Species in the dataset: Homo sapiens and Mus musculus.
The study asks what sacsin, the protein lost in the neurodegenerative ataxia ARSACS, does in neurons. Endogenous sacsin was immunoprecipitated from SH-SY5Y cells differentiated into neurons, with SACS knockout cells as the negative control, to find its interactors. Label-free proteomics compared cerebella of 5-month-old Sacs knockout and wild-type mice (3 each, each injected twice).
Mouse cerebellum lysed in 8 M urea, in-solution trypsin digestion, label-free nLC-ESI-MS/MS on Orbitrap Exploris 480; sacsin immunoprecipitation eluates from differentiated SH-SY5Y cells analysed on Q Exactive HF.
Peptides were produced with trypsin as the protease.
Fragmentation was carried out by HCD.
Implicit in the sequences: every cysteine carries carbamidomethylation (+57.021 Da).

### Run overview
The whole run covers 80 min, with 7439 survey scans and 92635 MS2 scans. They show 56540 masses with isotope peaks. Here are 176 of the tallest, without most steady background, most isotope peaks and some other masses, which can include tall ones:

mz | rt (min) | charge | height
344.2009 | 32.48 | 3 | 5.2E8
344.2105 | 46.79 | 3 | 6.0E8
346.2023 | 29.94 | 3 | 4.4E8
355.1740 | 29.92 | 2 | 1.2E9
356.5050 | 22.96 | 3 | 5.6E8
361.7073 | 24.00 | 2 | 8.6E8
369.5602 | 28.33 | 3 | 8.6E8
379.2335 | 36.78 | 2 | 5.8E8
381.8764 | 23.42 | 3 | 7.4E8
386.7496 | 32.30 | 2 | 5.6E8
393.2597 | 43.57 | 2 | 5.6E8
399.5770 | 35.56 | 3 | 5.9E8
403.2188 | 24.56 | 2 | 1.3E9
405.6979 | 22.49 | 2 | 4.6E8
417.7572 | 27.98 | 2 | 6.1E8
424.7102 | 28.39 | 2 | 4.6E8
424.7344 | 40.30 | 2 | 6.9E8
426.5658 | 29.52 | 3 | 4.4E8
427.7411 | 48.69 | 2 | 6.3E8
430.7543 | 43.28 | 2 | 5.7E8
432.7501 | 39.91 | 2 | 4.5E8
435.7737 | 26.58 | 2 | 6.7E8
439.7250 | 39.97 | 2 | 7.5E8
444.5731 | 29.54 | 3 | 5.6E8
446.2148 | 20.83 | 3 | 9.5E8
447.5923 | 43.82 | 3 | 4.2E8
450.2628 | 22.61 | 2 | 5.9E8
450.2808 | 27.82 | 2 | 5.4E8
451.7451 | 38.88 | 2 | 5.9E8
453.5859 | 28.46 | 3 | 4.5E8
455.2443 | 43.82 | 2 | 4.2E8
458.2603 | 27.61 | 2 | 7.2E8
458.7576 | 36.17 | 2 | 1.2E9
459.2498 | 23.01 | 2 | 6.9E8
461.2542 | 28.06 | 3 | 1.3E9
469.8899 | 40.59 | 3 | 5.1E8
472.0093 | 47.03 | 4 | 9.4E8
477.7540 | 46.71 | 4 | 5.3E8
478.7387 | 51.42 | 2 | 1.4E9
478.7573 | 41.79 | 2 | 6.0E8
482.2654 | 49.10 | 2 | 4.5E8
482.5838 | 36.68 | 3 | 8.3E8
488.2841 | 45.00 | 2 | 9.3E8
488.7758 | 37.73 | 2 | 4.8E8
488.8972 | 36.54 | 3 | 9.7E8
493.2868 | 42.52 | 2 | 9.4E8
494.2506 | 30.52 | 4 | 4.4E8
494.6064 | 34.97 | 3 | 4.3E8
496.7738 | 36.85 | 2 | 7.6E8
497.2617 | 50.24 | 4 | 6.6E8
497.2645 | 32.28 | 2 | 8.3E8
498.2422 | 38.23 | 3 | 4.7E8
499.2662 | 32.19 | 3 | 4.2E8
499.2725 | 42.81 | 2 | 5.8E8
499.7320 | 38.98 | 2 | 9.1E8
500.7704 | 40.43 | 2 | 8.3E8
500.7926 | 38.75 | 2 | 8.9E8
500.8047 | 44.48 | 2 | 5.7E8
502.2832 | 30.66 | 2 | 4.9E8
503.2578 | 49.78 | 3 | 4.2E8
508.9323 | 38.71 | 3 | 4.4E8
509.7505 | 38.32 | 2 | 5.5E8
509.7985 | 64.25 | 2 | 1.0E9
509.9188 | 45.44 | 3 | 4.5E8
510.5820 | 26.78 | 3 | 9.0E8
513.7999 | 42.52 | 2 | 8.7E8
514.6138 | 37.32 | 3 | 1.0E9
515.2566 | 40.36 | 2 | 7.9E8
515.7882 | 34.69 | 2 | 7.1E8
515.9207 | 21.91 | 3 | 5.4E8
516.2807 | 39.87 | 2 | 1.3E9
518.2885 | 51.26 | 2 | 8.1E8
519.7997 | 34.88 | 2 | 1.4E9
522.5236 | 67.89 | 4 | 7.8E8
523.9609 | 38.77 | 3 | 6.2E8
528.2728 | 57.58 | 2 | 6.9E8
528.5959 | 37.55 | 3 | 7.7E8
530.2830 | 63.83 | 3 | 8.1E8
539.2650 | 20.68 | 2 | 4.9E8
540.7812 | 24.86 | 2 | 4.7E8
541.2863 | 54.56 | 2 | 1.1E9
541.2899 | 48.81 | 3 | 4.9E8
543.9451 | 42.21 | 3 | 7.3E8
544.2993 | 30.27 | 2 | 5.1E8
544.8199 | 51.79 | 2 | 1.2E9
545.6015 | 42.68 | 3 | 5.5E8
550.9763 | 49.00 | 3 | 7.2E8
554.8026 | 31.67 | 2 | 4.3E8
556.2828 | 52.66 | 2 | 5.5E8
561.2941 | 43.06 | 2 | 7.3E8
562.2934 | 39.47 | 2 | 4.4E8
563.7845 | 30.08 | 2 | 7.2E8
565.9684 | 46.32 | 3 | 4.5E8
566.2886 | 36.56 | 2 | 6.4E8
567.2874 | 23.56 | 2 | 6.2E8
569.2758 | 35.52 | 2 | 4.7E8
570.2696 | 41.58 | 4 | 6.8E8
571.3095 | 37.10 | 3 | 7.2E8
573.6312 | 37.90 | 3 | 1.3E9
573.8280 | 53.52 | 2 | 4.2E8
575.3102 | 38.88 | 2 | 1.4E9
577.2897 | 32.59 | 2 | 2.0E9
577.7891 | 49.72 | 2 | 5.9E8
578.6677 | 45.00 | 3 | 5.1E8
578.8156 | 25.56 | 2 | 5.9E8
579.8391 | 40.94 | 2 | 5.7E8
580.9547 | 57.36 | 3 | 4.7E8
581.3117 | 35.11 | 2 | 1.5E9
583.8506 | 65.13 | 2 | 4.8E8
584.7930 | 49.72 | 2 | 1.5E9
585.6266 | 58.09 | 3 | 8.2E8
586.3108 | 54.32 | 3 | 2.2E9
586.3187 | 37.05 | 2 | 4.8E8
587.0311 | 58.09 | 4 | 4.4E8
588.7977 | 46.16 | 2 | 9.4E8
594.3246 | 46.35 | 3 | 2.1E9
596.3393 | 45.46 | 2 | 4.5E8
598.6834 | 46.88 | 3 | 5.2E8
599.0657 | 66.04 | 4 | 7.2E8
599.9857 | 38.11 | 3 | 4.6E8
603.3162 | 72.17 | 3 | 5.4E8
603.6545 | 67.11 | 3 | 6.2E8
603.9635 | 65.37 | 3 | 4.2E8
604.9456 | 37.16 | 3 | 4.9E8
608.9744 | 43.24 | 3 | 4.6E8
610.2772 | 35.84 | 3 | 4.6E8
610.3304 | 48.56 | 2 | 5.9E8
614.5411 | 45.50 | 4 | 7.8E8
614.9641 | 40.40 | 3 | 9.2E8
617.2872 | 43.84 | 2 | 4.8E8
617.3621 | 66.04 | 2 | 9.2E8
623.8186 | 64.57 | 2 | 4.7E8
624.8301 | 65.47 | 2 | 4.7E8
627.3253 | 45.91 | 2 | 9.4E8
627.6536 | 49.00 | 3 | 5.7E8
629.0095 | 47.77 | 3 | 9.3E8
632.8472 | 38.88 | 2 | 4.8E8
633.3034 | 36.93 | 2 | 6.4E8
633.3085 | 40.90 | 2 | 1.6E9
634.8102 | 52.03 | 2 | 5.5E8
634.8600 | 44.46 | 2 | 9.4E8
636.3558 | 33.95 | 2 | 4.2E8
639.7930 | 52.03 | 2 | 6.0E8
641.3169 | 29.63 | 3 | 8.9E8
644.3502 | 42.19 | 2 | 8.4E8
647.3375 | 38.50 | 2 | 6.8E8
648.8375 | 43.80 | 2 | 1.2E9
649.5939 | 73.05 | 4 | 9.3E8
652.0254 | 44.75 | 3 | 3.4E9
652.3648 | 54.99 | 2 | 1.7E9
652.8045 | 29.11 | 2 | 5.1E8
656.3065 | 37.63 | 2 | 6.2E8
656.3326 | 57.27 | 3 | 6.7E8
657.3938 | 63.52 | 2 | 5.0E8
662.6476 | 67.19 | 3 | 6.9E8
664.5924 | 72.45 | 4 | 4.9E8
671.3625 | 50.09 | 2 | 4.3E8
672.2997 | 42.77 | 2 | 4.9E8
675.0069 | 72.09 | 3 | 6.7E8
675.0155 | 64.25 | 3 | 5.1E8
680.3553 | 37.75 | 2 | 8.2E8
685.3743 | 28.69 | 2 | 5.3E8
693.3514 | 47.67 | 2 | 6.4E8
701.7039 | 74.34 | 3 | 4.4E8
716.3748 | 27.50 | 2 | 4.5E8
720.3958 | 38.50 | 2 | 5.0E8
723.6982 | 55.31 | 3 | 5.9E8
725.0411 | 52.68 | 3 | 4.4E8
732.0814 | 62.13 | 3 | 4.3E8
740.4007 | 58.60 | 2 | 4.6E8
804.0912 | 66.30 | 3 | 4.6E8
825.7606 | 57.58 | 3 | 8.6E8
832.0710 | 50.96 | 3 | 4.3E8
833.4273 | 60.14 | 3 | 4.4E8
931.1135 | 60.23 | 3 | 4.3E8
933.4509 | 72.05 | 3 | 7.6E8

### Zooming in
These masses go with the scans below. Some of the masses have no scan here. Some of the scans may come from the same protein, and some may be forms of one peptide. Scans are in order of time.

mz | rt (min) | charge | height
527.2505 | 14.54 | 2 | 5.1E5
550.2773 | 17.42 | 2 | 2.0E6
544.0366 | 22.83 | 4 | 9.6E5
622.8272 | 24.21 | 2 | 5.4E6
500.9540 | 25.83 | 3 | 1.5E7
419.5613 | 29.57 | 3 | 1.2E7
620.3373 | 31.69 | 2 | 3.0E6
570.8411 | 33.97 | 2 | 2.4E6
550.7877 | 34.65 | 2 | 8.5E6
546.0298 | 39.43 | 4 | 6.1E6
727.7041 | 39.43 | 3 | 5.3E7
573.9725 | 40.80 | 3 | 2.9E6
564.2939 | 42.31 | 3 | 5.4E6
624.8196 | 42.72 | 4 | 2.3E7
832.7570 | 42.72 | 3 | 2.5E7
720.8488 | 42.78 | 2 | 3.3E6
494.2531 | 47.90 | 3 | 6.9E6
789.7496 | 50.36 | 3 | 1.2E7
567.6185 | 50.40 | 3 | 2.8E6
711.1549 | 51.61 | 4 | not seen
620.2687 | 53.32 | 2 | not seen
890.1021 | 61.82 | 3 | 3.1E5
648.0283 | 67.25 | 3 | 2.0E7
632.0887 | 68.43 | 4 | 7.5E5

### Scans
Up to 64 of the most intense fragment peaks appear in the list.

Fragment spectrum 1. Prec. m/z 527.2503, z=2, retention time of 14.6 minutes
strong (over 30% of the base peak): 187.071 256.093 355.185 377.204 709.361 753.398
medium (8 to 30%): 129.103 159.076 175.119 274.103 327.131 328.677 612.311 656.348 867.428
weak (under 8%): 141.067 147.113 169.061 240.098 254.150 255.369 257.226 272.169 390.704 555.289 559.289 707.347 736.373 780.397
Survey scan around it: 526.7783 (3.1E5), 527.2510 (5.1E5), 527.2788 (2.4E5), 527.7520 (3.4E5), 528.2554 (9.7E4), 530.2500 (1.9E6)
Peptide: DASAPGGPPER
Assignment confidence: 0.99
Alternatives: none close
Protein: Endoplasmic reticulum junction formation protein lunapark (Lnpk, Q7TQ95)
Peak labels: y1 at 175.119; y5 at 555.289; y6 at 612.311; y7 at 709.361; y7++ at 355.185; y8 at 780.397; y8++ at 390.704; y9 at 867.428; b2 at 187.071; b3 at 274.103; b2-H2O at 169.061; b3-H2O at 256.093; b4-H2O at 327.131; a2 at 159.076

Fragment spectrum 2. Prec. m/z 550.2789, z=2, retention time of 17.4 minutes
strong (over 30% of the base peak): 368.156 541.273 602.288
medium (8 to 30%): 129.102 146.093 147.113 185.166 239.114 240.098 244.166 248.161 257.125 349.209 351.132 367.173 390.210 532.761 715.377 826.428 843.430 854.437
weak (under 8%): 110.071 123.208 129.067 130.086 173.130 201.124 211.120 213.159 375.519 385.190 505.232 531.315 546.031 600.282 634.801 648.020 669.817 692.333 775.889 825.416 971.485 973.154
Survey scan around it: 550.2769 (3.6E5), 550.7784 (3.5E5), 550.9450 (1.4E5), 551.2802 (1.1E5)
Peptide: QQQLPDGTGR
Assignment confidence: 0.99
Alternatives: none close
Protein: Spectrin beta chain (Sptbn2, Q68FG2)
Peak labels: y4 at 390.210; y5 at 505.232; y6 at 602.288; y7 at 715.377; y8 at 843.430; y9 at 971.485; b2 at 257.125; b3 at 385.190; y8-H2O at 825.416; b2-H2O at 239.114; b2-NH3 at 240.098; b3-H2O at 367.173; b3-NH3 at 368.156; b6-H2O at 692.333; precursor-H2O++ at 541.273

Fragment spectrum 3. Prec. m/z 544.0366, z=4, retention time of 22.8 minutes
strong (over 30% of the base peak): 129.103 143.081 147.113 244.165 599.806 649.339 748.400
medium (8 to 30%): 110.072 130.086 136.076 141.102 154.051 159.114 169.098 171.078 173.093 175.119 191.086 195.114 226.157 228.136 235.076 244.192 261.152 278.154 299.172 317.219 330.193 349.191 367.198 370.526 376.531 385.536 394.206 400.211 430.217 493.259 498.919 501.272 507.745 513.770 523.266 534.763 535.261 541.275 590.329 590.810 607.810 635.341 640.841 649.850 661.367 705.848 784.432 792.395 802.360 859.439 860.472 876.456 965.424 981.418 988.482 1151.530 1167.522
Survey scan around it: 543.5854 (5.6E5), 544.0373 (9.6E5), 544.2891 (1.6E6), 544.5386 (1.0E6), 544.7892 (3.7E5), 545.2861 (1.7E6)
Peptide: RTPGKHPDHTAVQSALQAMK
Assignment confidence: 0.99
Alternatives: none close
Protein: Phosphatidylinositol 3,4,5-trisphosphate-dependent Rac exchanger 1 protein (Prex1, Q69ZK0)
Peak labels: y1 at 147.113; y2 at 278.154; y3 at 349.191; y5 at 590.329; y6 at 661.367; y7 at 748.400; y8 at 876.456; b9++ at 513.770; b10+++ at 376.531; b11++ at 599.806; b11+++ at 400.211; b12++ at 649.339; b15++ at 792.395; y1-H2O at 129.103; y1-NH3 at 130.086; y8-NH3 at 859.439; y8-NH3++ at 430.217; b6-H2O++ at 330.193; b11-H2O++ at 590.810; b12-NH3++ at 640.841; int(AVQ) at 299.172; immonium H at 110.072

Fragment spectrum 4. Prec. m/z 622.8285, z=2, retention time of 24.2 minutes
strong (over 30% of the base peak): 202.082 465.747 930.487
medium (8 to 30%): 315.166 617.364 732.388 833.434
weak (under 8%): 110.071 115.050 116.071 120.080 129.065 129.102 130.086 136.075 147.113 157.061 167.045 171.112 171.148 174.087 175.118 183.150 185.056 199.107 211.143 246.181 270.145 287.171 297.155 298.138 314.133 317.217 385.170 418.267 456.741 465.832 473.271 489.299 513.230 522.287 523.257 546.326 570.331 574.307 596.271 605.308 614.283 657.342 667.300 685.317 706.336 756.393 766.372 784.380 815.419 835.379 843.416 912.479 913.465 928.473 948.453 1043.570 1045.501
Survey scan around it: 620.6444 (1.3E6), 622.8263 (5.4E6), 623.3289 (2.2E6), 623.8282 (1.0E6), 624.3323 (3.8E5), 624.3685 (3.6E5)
Peptide: SNLPTDAGATAVK
Assignment confidence: 0.99
Alternatives: none close
Protein: Phosphatidylinositol 3,4,5-trisphosphate-dependent Rac exchanger 1 protein (Prex1, Q69ZK0)
Peak labels: y1 at 147.113; y2 at 246.181; y3 at 317.217; y4 at 418.267; y5 at 489.299; y6 at 546.326; y7 at 617.364; y8 at 732.388; y9 at 833.434; y10 at 930.487; y10++ at 465.747; y11 at 1043.570; y11++ at 522.287; b2 at 202.082; b3 at 315.166; y1-H2O at 129.102; y1-NH3 at 130.086; y9-H2O at 815.419; y10-H2O at 912.479; y10-NH3 at 913.465; y10-H2O++ at 456.741; b2-NH3 at 185.056; b3-H2O at 297.155; b3-NH3 at 298.138; a2 at 174.087; a3 at 287.171; int(AG) at 129.065; int(AV) at 171.112; int(LP-CO) at 183.150; int(PT) at 199.107; int(LP) at 211.143; int(PTD) at 314.133; int(PTDA) at 385.170; int(PTDAGA) at 513.230

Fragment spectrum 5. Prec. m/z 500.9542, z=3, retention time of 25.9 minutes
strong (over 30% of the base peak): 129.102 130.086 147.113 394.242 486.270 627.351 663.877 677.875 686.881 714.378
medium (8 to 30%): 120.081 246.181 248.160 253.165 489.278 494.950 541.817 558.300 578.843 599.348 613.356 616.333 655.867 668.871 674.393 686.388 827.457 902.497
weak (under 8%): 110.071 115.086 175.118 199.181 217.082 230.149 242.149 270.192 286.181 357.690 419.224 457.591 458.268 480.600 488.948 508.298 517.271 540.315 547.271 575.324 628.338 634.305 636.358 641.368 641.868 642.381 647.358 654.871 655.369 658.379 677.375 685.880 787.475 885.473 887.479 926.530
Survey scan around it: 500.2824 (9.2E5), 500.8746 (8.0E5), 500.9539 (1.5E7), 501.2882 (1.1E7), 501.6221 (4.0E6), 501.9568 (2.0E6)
Peptide: LRSELDIVRGNTK
Assignment confidence: 0.99
Alternatives: none close
Protein: TOM1-like protein 2 (Tom1l2, Q5SRX1)
Peak labels: y1 at 147.113; y2 at 248.160; y4 at 419.224; y5 at 575.324; y6 at 674.393; y7 at 787.475; y7++ at 394.242; y8 at 902.497; y9++ at 508.298; y11++ at 616.333; b2 at 270.192; b4 at 486.270; b5 at 599.348; b6 at 714.378; b6++ at 357.690; b7 at 827.457; b8 at 926.530; b9++ at 541.817; b11++ at 627.351; b12++ at 677.875; y1-H2O at 129.102; y1-NH3 at 130.086; y2-H2O at 230.149; y5-NH3 at 558.300; y8-NH3 at 885.473; y12-NH3++ at 685.880; b2-NH3 at 253.165; b12-H2O++ at 668.871; a4 at 458.268; precursor-H2O+++ at 494.950; int(SE) at 217.082

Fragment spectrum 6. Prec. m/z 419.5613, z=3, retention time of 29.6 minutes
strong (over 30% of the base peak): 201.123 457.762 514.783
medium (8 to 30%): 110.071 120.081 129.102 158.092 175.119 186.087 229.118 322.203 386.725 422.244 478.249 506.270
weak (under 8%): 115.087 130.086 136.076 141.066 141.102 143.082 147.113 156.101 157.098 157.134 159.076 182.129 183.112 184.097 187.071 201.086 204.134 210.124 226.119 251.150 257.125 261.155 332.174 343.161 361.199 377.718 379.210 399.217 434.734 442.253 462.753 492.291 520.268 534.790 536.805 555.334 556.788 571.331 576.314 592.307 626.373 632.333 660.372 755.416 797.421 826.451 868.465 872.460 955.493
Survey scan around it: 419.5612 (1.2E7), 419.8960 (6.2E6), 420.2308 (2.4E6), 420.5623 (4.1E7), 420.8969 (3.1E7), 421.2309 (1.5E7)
Peptide: DLNAAEALQRR
Assignment confidence: 0.99
Alternatives: none close
Protein: Spectrin beta chain (Sptbn2, Q68FG2)
Peak labels: y1 at 175.119; y5++ at 322.203; y6++ at 386.725; y7++ at 422.244; y8++ at 457.762; y9++ at 514.783; y10++ at 571.331; b2 at 229.118; b3 at 343.161; y1-NH3 at 158.092; y3-NH3 at 442.253; y4-NH3 at 555.334; y5-NH3 at 626.373; y6-NH3 at 755.416; y6-H2O++ at 377.718; y7-NH3 at 826.451; y9-NH3++ at 506.270; a2 at 201.123; int(AA-CO) at 115.087; int(AA) at 143.082; int(NA) at 186.087; int(AE) at 201.086; int(NAA) at 257.125

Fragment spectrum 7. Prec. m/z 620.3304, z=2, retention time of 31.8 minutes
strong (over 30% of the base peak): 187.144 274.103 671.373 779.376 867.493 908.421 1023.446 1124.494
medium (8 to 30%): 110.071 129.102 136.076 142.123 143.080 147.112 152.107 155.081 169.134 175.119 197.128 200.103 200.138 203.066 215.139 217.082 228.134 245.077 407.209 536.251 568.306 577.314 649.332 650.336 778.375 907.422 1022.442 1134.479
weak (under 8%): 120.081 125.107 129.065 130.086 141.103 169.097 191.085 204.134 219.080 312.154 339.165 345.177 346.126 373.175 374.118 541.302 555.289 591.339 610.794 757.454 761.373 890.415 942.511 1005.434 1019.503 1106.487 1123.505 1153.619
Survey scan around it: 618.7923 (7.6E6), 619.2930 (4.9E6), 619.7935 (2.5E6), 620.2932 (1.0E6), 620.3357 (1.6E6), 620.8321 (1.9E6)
Peptide: SDAVPVPEVAQK
Assignment confidence: 0.70
Alternatives: something else (0.30)
Protein: Neurabin-1 (Ppp1r9a, H3BJD6), if the peptide is right
Peak labels: y1 at 147.112; y6 at 671.373; y8 at 867.493; b2 at 203.066; b3 at 274.103; b4 at 373.175; y1-H2O at 129.102; y1-NH3 at 130.086; y11-NH3++ at 568.306; a4 at 345.177
Likely also present: LTDEEIEMTR (2+, m/z 618.79): y1 at 175.119; b2 at 215.139; y3 at 407.209; y4 at 536.251; y5 at 649.332; y6 at 778.375; y7 at 907.422; y8 at 1022.442

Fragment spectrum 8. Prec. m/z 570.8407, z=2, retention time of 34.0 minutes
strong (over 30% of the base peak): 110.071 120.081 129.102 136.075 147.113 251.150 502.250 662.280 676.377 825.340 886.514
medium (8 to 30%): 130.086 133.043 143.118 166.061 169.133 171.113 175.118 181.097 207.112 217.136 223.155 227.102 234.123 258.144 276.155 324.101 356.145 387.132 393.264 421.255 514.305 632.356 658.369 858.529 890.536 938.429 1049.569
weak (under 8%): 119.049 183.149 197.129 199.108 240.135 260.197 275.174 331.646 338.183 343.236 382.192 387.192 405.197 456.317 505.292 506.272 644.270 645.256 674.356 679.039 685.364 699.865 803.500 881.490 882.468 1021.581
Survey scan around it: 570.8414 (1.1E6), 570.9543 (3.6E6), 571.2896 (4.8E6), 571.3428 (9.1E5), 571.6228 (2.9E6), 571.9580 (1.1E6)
Peptide: LHSLYAPVIK
Assignment confidence: 0.99
Alternatives: none close
Protein: Phosphatidylinositol 3,4,5-trisphosphate-dependent Rac exchanger 1 protein (Prex1, Q69ZK0)
Peak labels: y1 at 147.113; y2 at 260.197; y4 at 456.317; y7 at 803.500; y8 at 890.536; y9++ at 514.305; b2 at 251.150; b3 at 338.183; b6 at 685.364; b8 at 881.490; y1-H2O at 129.102; y1-NH3 at 130.086; y9-H2O++ at 505.292; a2 at 223.155; immonium H at 110.071; immonium Y at 136.075
Likely also present: AVLHPTGPLYCPEEK (3+, m/z 570.96): b2 at 171.113; y2 at 276.155; y3 at 405.197; b4 at 421.255; y4 at 502.250; y5 at 662.280; b7 at 676.377; y6 at 825.340; b9 at 886.514; y7 at 938.429

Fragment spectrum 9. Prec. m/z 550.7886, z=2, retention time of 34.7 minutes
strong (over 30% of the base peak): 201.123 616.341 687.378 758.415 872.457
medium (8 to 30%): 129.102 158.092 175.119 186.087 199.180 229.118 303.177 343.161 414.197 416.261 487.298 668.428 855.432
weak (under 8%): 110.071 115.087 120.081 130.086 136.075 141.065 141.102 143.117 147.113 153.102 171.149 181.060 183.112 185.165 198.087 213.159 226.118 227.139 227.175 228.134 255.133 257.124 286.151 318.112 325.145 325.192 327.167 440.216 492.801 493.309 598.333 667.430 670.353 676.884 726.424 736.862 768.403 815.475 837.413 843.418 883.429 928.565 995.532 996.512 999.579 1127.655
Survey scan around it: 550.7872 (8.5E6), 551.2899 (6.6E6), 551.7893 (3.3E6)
Compared with scan 6, this peptide measures about 156.10 Da lighter. The peaks in common include scan 6's b2, b3 and y1.
Peptide: DLNAAEALQR
Assignment confidence: 0.99
Alternatives: none close
Protein: Spectrin beta chain (Sptbn2, Q68FG2)
Peak labels: y1 at 175.119; y2 at 303.177; y3 at 416.261; y4 at 487.298; y5 at 616.341; y6 at 687.378; y7 at 758.415; y8 at 872.457; b2 at 229.118; b3 at 343.161; b4 at 414.197; y1-NH3 at 158.092; y2-NH3 at 286.151; y5-H2O at 598.333; y6-NH3 at 670.353; y8-NH3 at 855.432; a2 at 201.123; int(NA) at 186.087; int(LN) at 228.134; int(NAA) at 257.124

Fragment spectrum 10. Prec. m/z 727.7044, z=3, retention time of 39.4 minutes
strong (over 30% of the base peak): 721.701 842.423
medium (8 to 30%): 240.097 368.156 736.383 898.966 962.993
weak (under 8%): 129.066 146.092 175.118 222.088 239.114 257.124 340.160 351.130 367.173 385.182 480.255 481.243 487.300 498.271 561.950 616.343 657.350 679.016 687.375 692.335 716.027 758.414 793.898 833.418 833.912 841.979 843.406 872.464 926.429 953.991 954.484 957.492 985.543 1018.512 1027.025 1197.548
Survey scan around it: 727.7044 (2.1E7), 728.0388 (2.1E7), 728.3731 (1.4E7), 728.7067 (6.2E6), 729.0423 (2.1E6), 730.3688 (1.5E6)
Compared with scan 9, the neutral mass is about 1080.53 Da heavier. Recurring here: that scan's y1, y4, y5, y6, y7 and y8.
Peptide: QQQLPDGTGRDLNAAEALQR
Assignment confidence: 0.99
Alternatives: none close
Protein: Spectrin beta chain (Sptbn2, Q68FG2)
Peak labels: y1 at 175.118; y4 at 487.300; y5 at 616.343; y6 at 687.375; y7 at 758.414; y8 at 872.464; y9 at 985.543; y12++ at 657.350; y14++ at 736.383; y15++ at 793.898; y16++ at 842.423; y17++ at 898.966; y18++ at 962.993; y19++ at 1027.025; b2 at 257.124; b3 at 385.182; b4 at 498.271; y16-H2O++ at 833.418; y16-NH3++ at 833.912; y18-H2O++ at 953.991; y18-NH3++ at 954.484; y19-NH3++ at 1018.512; b2-H2O at 239.114; b2-NH3 at 240.097; b3-H2O at 367.173; b3-NH3 at 368.156; b4-H2O at 480.255; b4-NH3 at 481.243; b6-H2O at 692.335; precursor-H2O+++ at 721.701

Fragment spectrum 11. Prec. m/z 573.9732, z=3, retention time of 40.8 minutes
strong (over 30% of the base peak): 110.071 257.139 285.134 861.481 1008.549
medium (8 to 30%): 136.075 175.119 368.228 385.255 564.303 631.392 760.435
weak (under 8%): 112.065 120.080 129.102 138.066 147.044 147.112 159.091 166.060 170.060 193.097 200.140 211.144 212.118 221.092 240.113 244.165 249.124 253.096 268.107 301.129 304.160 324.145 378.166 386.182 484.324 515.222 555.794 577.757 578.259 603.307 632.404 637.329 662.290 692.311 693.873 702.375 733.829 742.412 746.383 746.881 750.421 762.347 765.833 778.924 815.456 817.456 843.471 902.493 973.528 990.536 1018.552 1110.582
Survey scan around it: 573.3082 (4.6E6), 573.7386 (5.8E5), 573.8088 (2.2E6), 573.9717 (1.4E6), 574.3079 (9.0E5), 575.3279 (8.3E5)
Peptide: YGLIYHASLVGQSSPK
Assignment confidence: 0.99
Alternatives: none close
Protein: Nucleolar protein 58 (Nop58, Q6DFW4)
Peak labels: y1 at 147.112; y2 at 244.165; y6 at 603.307; y7 at 702.375; y8 at 815.456; y9 at 902.493; y10 at 973.528; y11 at 1110.582; y11++ at 555.794; y12++ at 637.329; y13++ at 693.873; y14++ at 750.421; y15++ at 778.924; b2 at 221.092; y1-H2O at 129.102; a2 at 193.097; immonium H at 110.071; immonium Y at 136.075
Likely also present: HFTEFVPLR (2+, m/z 573.31): y1 at 175.119; b2 at 285.134; y3 at 385.255; b3 at 386.182; y4 at 484.324; b4 at 515.222; y5 at 631.392; b5 at 662.290; y6 at 760.435; y7 at 861.481; y8 at 1008.549

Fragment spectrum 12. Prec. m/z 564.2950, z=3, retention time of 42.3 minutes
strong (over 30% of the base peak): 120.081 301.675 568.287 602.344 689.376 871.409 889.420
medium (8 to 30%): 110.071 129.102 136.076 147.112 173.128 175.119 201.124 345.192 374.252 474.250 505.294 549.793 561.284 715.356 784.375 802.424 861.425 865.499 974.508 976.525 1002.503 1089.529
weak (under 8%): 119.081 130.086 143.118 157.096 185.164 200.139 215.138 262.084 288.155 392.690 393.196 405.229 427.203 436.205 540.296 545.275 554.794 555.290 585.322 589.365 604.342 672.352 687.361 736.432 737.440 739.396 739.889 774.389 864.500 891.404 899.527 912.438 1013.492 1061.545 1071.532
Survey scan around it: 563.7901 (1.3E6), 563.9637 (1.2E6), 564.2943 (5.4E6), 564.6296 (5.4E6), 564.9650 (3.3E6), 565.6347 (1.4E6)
Peptide: RFTYFSSLSPMARK
Assignment confidence: 0.99
Alternatives: none close
Protein: Uncharacterized protein C1orf198 homolog (Q8C3W1) (or a close relative)
Peak labels: y1 at 147.112; y3 at 374.252; y4 at 505.294; y5 at 602.344; y5++ at 301.675; y6 at 689.376; y6++ at 345.192; y9 at 976.525; b3 at 405.229; b4 at 568.287; b5 at 715.356; b7 at 889.420; b8 at 1002.503; b9 at 1089.529; b9++ at 545.275; y1-H2O at 129.102; y1-NH3 at 130.086; y5-NH3 at 585.322; y6-NH3 at 672.352; b6-H2O at 784.375; b6-H2O++ at 392.690; b7-H2O at 871.409; b7-H2O++ at 436.205; b9-H2O at 1071.532; a4 at 540.296; a5 at 687.361; a7 at 861.425; a8 at 974.508; a9 at 1061.545; int(SL-CO) at 173.128; int(SL) at 201.124; int(SSL) at 288.155; immonium F at 120.081; immonium Y at 136.076

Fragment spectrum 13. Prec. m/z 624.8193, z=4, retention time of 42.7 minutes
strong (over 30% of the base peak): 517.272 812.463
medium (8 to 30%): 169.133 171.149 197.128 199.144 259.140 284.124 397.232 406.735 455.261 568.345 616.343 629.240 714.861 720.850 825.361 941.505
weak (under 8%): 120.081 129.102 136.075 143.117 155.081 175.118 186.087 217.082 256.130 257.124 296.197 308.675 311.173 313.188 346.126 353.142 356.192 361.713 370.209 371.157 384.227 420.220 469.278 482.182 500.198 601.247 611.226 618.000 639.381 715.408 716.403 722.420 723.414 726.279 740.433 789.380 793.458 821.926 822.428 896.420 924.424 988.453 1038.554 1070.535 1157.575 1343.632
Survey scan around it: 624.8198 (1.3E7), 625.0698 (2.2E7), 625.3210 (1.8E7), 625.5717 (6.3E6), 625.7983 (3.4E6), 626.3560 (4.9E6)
Peptide: VVNAAIATASSAPGESEEPVVPSASR
Assignment confidence: 0.99
Alternatives: none close
Protein: Spectrin beta chain (Sptbn2, Q68FG2)
Peak labels: y1 at 175.118; y4 at 420.220; y5 at 517.272; y5++ at 259.140; y6 at 616.343; y6++ at 308.675; y7 at 715.408; y8 at 812.463; y8++ at 406.735; y9 at 941.505; y10 at 1070.535; y11 at 1157.575; y13 at 1343.632; y14++ at 720.850; b2 at 199.144; b3 at 313.188; b4 at 384.227; b5 at 455.261; b6 at 568.345; b7 at 639.381; b8 at 740.433; b8-H2O at 722.420; b9-H2O at 793.458; b12-H2O at 1038.554; a2 at 171.149; int(PG) at 155.081; int(PV-CO) at 169.133; int(NA) at 186.087; int(PV) at 197.128; int(ES) at 217.082; int(SAP) at 256.130; int(NAA) at 257.124; int(PGE) at 284.124; int(PVV) at 296.197; int(ESE) at 346.126; int(VNAA) at 356.192; int(NAAI) at 370.209; int(PGES) at 371.157; int(PGESE) at 500.198; int(PGESEE) at 629.240

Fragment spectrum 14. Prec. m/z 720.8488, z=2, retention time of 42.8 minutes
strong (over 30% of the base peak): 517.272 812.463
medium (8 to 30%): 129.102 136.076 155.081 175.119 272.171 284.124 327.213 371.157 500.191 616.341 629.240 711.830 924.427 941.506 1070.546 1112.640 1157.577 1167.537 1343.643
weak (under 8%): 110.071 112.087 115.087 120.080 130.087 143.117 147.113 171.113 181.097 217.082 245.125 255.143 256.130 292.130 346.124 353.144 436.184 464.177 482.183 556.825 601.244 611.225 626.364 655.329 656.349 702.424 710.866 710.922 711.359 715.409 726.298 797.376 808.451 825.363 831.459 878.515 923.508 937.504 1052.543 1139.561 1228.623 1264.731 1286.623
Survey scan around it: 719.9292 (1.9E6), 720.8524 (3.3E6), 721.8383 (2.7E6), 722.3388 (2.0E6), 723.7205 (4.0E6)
Compared with scan 13, the neutral mass is about 1055.57 Da lighter. The peaks in common include that scan's y5, y6, y7, y8, y9, y10, y11 and y13.
Peptide: PGESEEPVVPSASR
Assignment confidence: 0.99
Alternatives: none close
Protein: Spectrin beta chain (Sptbn2, Q68FG2)
Peak labels: y1 at 175.119; y5 at 517.272; y6 at 616.341; y7 at 715.409; y8 at 812.463; y9 at 941.506; y10 at 1070.546; y11 at 1157.577; y12 at 1286.623; y13 at 1343.643; b2 at 155.081; b3 at 284.124; b4 at 371.157; b6 at 629.240; b7 at 726.298; b8 at 825.363; b9 at 924.427; y2-NH3 at 245.125; y10-H2O at 1052.543; y11-H2O at 1139.561; b4-H2O at 353.144; b5-H2O at 482.183; b6-H2O at 611.225; a3 at 256.130; a6 at 601.244; int(ES) at 217.082; int(ESE) at 346.124; immonium R-NH3 at 112.087

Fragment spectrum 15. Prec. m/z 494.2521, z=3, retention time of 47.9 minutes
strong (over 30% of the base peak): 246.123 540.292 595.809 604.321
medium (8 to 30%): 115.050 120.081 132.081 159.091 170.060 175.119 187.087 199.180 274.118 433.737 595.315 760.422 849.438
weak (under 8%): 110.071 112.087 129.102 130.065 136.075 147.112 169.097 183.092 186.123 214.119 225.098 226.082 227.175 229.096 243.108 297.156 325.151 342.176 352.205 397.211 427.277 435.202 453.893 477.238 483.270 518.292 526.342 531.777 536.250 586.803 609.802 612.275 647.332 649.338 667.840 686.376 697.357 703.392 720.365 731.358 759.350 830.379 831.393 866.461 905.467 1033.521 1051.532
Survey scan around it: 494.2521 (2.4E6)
Peptide: SWQNVYCVLRR
Assignment confidence: 0.99
Alternatives: none close
Protein: Spectrin beta chain (Sptbn2, Q68FG2)
Peak labels: y1 at 175.119; y5++ at 352.205; y6 at 866.461; y6++ at 433.737; y7++ at 483.270; y8++ at 540.292; y9++ at 604.321; y10++ at 697.357; b2 at 274.118; y3-NH3 at 427.277; y4-NH3 at 526.342; y5-NH3 at 686.376; y6-NH3 at 849.438; y8-NH3++ at 531.777; y9-NH3++ at 595.809; a2 at 246.123; int(NV-CO) at 186.123; int(NV) at 214.119; int(QN) at 243.108; int(QNV) at 342.176; immonium R-NH3 at 112.087; immonium Y at 136.075; immonium W at 159.091
Likely also present: REYYFAITMER (3+, m/z 493.57): y3 at 435.202; y4 at 536.250; b4 at 612.275; y5 at 649.338; y6 at 720.365; b5 at 759.350; b6 at 830.379

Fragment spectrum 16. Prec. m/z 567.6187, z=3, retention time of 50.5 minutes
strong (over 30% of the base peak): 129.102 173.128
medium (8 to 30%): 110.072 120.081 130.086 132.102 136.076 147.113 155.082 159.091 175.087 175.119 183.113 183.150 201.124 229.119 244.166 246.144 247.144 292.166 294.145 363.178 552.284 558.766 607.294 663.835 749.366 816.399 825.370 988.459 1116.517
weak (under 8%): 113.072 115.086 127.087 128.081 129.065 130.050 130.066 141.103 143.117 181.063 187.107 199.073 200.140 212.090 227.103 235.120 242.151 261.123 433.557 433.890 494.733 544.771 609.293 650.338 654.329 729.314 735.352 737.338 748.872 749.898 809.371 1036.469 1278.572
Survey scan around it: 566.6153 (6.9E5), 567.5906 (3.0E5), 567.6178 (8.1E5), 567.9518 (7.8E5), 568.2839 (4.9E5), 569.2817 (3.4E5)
Peptide: KYPYW[Oxidation]PHQPIENL
Assignment confidence: 0.50
Alternatives: KYPYWPH[Oxidation]QPIENL (0.10); KYPYWP[Oxidation]HQPIENL (0.10); something else (0.30)
The peaks do not settle the modification site.
Protein: ATP synthase peripheral stalk subunit d, mitochondrial (Atp5pd, Q9DCX2), if the peptide is right
Peak labels for the leading candidate: y1 at 132.102; y2 at 246.144; b2 at 292.166; b4 at 552.284; b7 at 988.459; b7++ at 494.733; b8 at 1116.517; b8++ at 558.766; b9++ at 607.294; b10++ at 663.835; y2-NH3 at 229.119; b5-NH3 at 737.338; int(PHQ) at 363.178; int(PYW[Oxidation]PHQ) at 825.370; immonium H at 110.072; immonium Y at 136.076; immonium W at 159.091

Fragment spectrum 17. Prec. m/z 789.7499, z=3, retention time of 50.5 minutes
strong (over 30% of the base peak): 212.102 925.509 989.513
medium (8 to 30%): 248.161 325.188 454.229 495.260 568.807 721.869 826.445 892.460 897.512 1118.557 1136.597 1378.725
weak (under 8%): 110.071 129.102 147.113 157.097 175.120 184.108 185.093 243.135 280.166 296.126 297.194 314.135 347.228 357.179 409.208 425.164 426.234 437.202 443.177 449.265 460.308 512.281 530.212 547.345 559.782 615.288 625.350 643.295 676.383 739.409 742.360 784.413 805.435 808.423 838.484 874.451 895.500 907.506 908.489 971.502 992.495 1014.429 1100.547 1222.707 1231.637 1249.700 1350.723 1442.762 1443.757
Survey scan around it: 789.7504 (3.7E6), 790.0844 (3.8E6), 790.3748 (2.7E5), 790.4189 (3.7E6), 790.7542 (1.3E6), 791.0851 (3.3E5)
Peptide: SPVLRADSVPNLEPSEESLVTK
Assignment confidence: 0.99
Alternatives: none close
Protein: Endoplasmic reticulum junction formation protein lunapark (Lnpk, Q7TQ95)
Peak labels: y1 at 147.113; y2 at 248.161; y3 at 347.228; y4 at 460.308; y5 at 547.345; y6 at 676.383; y7 at 805.435; y8 at 892.460; y9 at 989.513; y9++ at 495.260; y10 at 1118.557; y10++ at 559.782; y11 at 1231.637; y13 at 1442.762; y13++ at 721.869; b2 at 185.093; b7 at 739.409; b8 at 826.445; b9 at 925.509; b11 at 1136.597; b11++ at 568.807; b12 at 1249.700; b12++ at 625.350; b13 at 1378.725; y1-H2O at 129.102; y8-H2O at 874.451; y9-H2O at 971.502; y10-H2O at 1100.547; b8-H2O at 808.423; b9-H2O at 907.506; b9-NH3 at 908.489; a2 at 157.097; a9 at 897.512; int(PN-CO) at 184.108; int(PN) at 212.102; int(LE) at 243.135; int(EPS-H2O) at 296.126; int(EPS) at 314.135; int(PNL) at 325.188; int(NLE) at 357.179; int(EPSE) at 443.177; int(PNLE) at 454.229; int(PSEES) at 530.212; int(PSEESL) at 643.295; y13 isotope at 1443.757

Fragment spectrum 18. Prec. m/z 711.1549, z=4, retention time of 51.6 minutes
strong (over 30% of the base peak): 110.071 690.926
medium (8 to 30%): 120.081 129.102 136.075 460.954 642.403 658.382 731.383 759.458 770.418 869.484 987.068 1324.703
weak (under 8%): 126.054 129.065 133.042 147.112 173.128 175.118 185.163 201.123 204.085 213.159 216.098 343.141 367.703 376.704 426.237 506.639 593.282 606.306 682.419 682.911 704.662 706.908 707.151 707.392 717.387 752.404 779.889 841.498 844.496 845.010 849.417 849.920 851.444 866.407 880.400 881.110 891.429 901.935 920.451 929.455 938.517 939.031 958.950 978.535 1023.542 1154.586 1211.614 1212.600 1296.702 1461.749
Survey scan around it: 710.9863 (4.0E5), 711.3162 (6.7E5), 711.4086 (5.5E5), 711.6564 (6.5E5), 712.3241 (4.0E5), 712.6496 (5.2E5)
Peptide: RLGSPATSVPGMGLHPPGPPLARPILPR
Assignment confidence: 0.90
Alternatives: none close
Protein: Endoplasmic reticulum junction formation protein lunapark (Lnpk, Q7TQ95)
Peak labels: y1 at 175.118; y12++ at 642.403; y13++ at 690.926; y13+++ at 460.954; y14++ at 759.458; y14+++ at 506.639; y16++ at 844.496; y19++ at 987.068; y19+++ at 658.382; b8 at 770.418; b9 at 869.484; b11 at 1023.542; b12 at 1154.586; b13 at 1211.614; b13++ at 606.306; b14 at 1324.703; b15 at 1461.749; b15++ at 731.383; y13-NH3++ at 682.419; y19-NH3++ at 978.535; b8-H2O at 752.404; b8-H2O++ at 376.704; b9-H2O++ at 426.237; a14 at 1296.702; precursor-NH3++++ at 706.908; int(PGMG) at 343.141; int(PGMGLH) at 593.282; immonium H at 110.071

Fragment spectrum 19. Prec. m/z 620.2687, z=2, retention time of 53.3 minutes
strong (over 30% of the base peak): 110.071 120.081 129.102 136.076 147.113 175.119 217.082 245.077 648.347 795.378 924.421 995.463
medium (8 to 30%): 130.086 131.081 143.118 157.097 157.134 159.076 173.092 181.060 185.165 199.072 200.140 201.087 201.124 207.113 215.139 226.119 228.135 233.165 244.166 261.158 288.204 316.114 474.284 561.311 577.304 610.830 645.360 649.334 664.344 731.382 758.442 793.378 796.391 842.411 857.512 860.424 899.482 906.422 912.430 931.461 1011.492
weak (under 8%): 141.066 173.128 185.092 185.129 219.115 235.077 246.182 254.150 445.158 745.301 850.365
Peptide: DEAEM[Oxidation]SSWLR
Assignment confidence: 0.99
Alternatives: none close
Protein: Spectrin beta chain (Sptbn2, Q68FG2)
Peak labels: y1 at 175.119; y2 at 288.204; y3 at 474.284; y4 at 561.311; y5 at 648.347; y6 at 795.378; y7 at 924.421; y8 at 995.463; b2 at 245.077; b3 at 316.114; b4 at 445.158; y6-CH4SO at 731.382; y7-CH4SO at 860.424; y7-H2O at 906.422; y8-CH4SO at 931.461; a2 at 217.082

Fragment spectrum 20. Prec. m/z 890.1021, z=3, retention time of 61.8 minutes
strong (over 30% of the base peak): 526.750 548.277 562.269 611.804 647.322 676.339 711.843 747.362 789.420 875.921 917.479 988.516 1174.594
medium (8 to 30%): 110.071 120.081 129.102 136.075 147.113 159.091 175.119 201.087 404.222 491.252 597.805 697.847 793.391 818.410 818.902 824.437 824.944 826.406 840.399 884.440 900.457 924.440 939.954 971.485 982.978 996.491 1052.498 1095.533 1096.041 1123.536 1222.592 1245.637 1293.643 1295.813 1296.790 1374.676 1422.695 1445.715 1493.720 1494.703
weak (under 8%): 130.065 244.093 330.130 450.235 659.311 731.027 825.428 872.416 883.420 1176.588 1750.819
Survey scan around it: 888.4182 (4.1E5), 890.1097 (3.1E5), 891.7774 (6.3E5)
Peptide: AEEIGRHMQAVAEAWAQLQGSSAAR selected as M+1
Assignment confidence: 0.99
Alternatives: none close
Protein: Spectrin beta chain (Sptbn2, Q68FG2)
Peak labels: y1 at 175.119; y4 at 404.222; y5 at 491.252; y6 at 548.277; y7 at 676.339; y8 at 789.420; y9 at 917.479; y10 at 988.516; y11 at 1174.594; y12 at 1245.637; y13 at 1374.676; y14 at 1445.715; b2 at 201.087; b3 at 330.130; b7 at 793.391; b8 at 924.440; b9 at 1052.498; b9++ at 526.750; b10 at 1123.536; b10++ at 562.269; b11 at 1222.592; b11++ at 611.804; b12 at 1293.643; b12++ at 647.322; b13 at 1422.695; b13++ at 711.843; b14 at 1493.720; b14++ at 747.362; b15++ at 840.399; b16 at 1750.819; b16++ at 875.921; b17++ at 939.954; b18++ at 996.491; y7-NH3 at 659.311; y9-NH3 at 900.457; y9-H2O++ at 450.235; y10-NH3 at 971.485; a10 at 1095.533; immonium H at 110.071; immonium W at 159.091

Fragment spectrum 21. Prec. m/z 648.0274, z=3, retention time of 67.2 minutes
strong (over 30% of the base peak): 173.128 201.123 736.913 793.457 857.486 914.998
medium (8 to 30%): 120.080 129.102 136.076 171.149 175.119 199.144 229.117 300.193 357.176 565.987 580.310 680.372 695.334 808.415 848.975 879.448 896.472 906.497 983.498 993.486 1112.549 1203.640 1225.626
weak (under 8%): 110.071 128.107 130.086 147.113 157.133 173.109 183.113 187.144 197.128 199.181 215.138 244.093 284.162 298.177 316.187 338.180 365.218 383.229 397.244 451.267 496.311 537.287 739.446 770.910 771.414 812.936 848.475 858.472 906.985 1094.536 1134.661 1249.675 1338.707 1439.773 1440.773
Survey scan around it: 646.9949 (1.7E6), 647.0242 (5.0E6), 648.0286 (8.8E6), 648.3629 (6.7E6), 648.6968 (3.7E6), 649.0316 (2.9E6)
Peptide: IDQLIRPINALDELYR
Assignment confidence: 0.99
Alternatives: none close
Protein: Phosphatidylinositol 3,4,5-trisphosphate-dependent Rac exchanger 1 protein (Prex1, Q69ZK0)
Peak labels: y1 at 175.119; y2 at 338.180; y3 at 451.267; y4 at 580.310; y5 at 695.334; y6 at 808.415; y7 at 879.448; y10 at 1203.640; y11++ at 680.372; y12++ at 736.913; y13++ at 793.457; y14++ at 857.486; y15++ at 914.998; b2 at 229.117; b3 at 357.176; b6 at 739.446; b10 at 1134.661; y14-H2O++ at 848.475; y14-NH3++ at 848.975; a2 at 201.123; int(DQ) at 244.093; immonium Y at 136.076

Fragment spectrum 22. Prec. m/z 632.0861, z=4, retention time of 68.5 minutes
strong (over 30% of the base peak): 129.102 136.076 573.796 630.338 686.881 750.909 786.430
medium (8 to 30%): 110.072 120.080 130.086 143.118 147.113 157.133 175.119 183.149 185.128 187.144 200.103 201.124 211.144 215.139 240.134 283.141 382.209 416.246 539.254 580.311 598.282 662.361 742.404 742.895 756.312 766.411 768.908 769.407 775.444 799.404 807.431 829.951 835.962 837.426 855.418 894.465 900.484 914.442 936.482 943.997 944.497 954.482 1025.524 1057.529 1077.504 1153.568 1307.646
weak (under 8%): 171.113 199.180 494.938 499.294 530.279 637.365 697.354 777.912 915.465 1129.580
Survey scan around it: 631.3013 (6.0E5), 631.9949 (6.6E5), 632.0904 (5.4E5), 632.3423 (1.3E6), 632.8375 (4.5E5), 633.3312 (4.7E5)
Peptide: EKPGQVSEVAQLISQTLEQERR
Assignment confidence: 0.90
Alternatives: none close
Protein: Neurabin-1 (Ppp1r9a, H3BJD6)
Peak labels: y1 at 175.119; y8++ at 530.279; y9++ at 573.796; y10++ at 630.338; y11++ at 686.881; y12++ at 750.909; y13++ at 786.430; y14++ at 835.962; y15++ at 900.484; y16++ at 943.997; b8 at 855.418; b9 at 954.482; b10 at 1025.524; y12-NH3++ at 742.404; y13-NH3++ at 777.912; b2-H2O at 240.134; b9-H2O at 936.482; int(VA-CO) at 143.118; int(VA) at 171.113; int(TL-CO) at 187.144; int(AQ) at 200.103; int(IS) at 201.124; int(TL) at 215.139; int(PGQ) at 283.141; int(PGQV) at 382.209; int(PGQVSE) at 598.282; y16++ isotope at 944.497
Likely also present: RIQTYLESTKPIIDLYEEMGK (4+, m/z 632.58): y1 at 147.113; b4 at 499.294; b5 at 662.361; b6 at 775.444; y11 at 1307.646

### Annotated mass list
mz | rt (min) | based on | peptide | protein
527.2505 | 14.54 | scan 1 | DASAPGGPPER | Lnpk
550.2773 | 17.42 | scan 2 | QQQLPDGTGR | Sptbn2
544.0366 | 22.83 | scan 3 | RTPGKHPDHTAVQSALQAMK | Prex1
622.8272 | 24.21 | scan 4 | SNLPTDAGATAVK | Prex1
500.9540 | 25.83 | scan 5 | LRSELDIVRGNTK | Tom1l2
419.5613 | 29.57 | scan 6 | DLNAAEALQRR | Sptbn2
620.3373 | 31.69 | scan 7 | SDAVPVPEVAQK (uncertain) | Ppp1r9a, if the peptide is right
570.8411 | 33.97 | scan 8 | LHSLYAPVIK | Prex1
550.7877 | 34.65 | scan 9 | DLNAAEALQR | Sptbn2
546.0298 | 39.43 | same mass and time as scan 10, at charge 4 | QQQLPDGTGRDLNAAEALQR | Sptbn2
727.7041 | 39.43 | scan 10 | QQQLPDGTGRDLNAAEALQR | Sptbn2
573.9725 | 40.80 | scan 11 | YGLIYHASLVGQSSPK | Nop58
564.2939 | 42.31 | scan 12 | RFTYFSSLSPMARK | Uncharacterized protein C1orf198 homolog (Q8C3W1) (or a close relative)
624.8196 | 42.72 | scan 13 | VVNAAIATASSAPGESEEPVVPSASR | Sptbn2
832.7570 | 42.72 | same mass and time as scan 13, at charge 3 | VVNAAIATASSAPGESEEPVVPSASR | Sptbn2
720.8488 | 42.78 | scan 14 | PGESEEPVVPSASR | Sptbn2
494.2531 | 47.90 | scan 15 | SWQNVYCVLRR | Sptbn2
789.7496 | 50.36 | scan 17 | SPVLRADSVPNLEPSEESLVTK | Lnpk
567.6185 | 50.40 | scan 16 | KYPYW[Oxidation]PHQPIENL (uncertain) | Atp5pd, if the peptide is right
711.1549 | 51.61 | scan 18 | RLGSPATSVPGMGLHPPGPPLARPILPR | Lnpk
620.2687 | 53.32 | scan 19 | DEAEM[Oxidation]SSWLR | Sptbn2
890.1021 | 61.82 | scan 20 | AEEIGRHMQAVAEAWAQLQGSSAAR selected as M+1 | Sptbn2
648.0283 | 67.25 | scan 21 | IDQLIRPINALDELYR | Prex1
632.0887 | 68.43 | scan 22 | EKPGQVSEVAQLISQTLEQERR | Ppp1r9a

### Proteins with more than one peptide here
- Scans 1, 17 and 18: 3 peptides of Endoplasmic reticulum junction formation protein lunapark (Lnpk, Q7TQ95). These scans cover residues 200-210, 219-246 and 404-425 of its 425 residues.
- Scans 2, 6, 9, 10, 13, 14, 15, 19 and 20: 9 peptides of Spectrin beta chain (Sptbn2, Q68FG2). These scans cover residues 1821-1841, 1875-1899, 2242-2252 and 2312-2347 of its 2388 residues.
- Scans 3, 4, 8 and 21: 4 peptides of Phosphatidylinositol 3,4,5-trisphosphate-dependent Rac exchanger 1 protein (Prex1, Q69ZK0). These scans cover residues 207-226, 516-525 and 1507-1535 of its 1650 residues.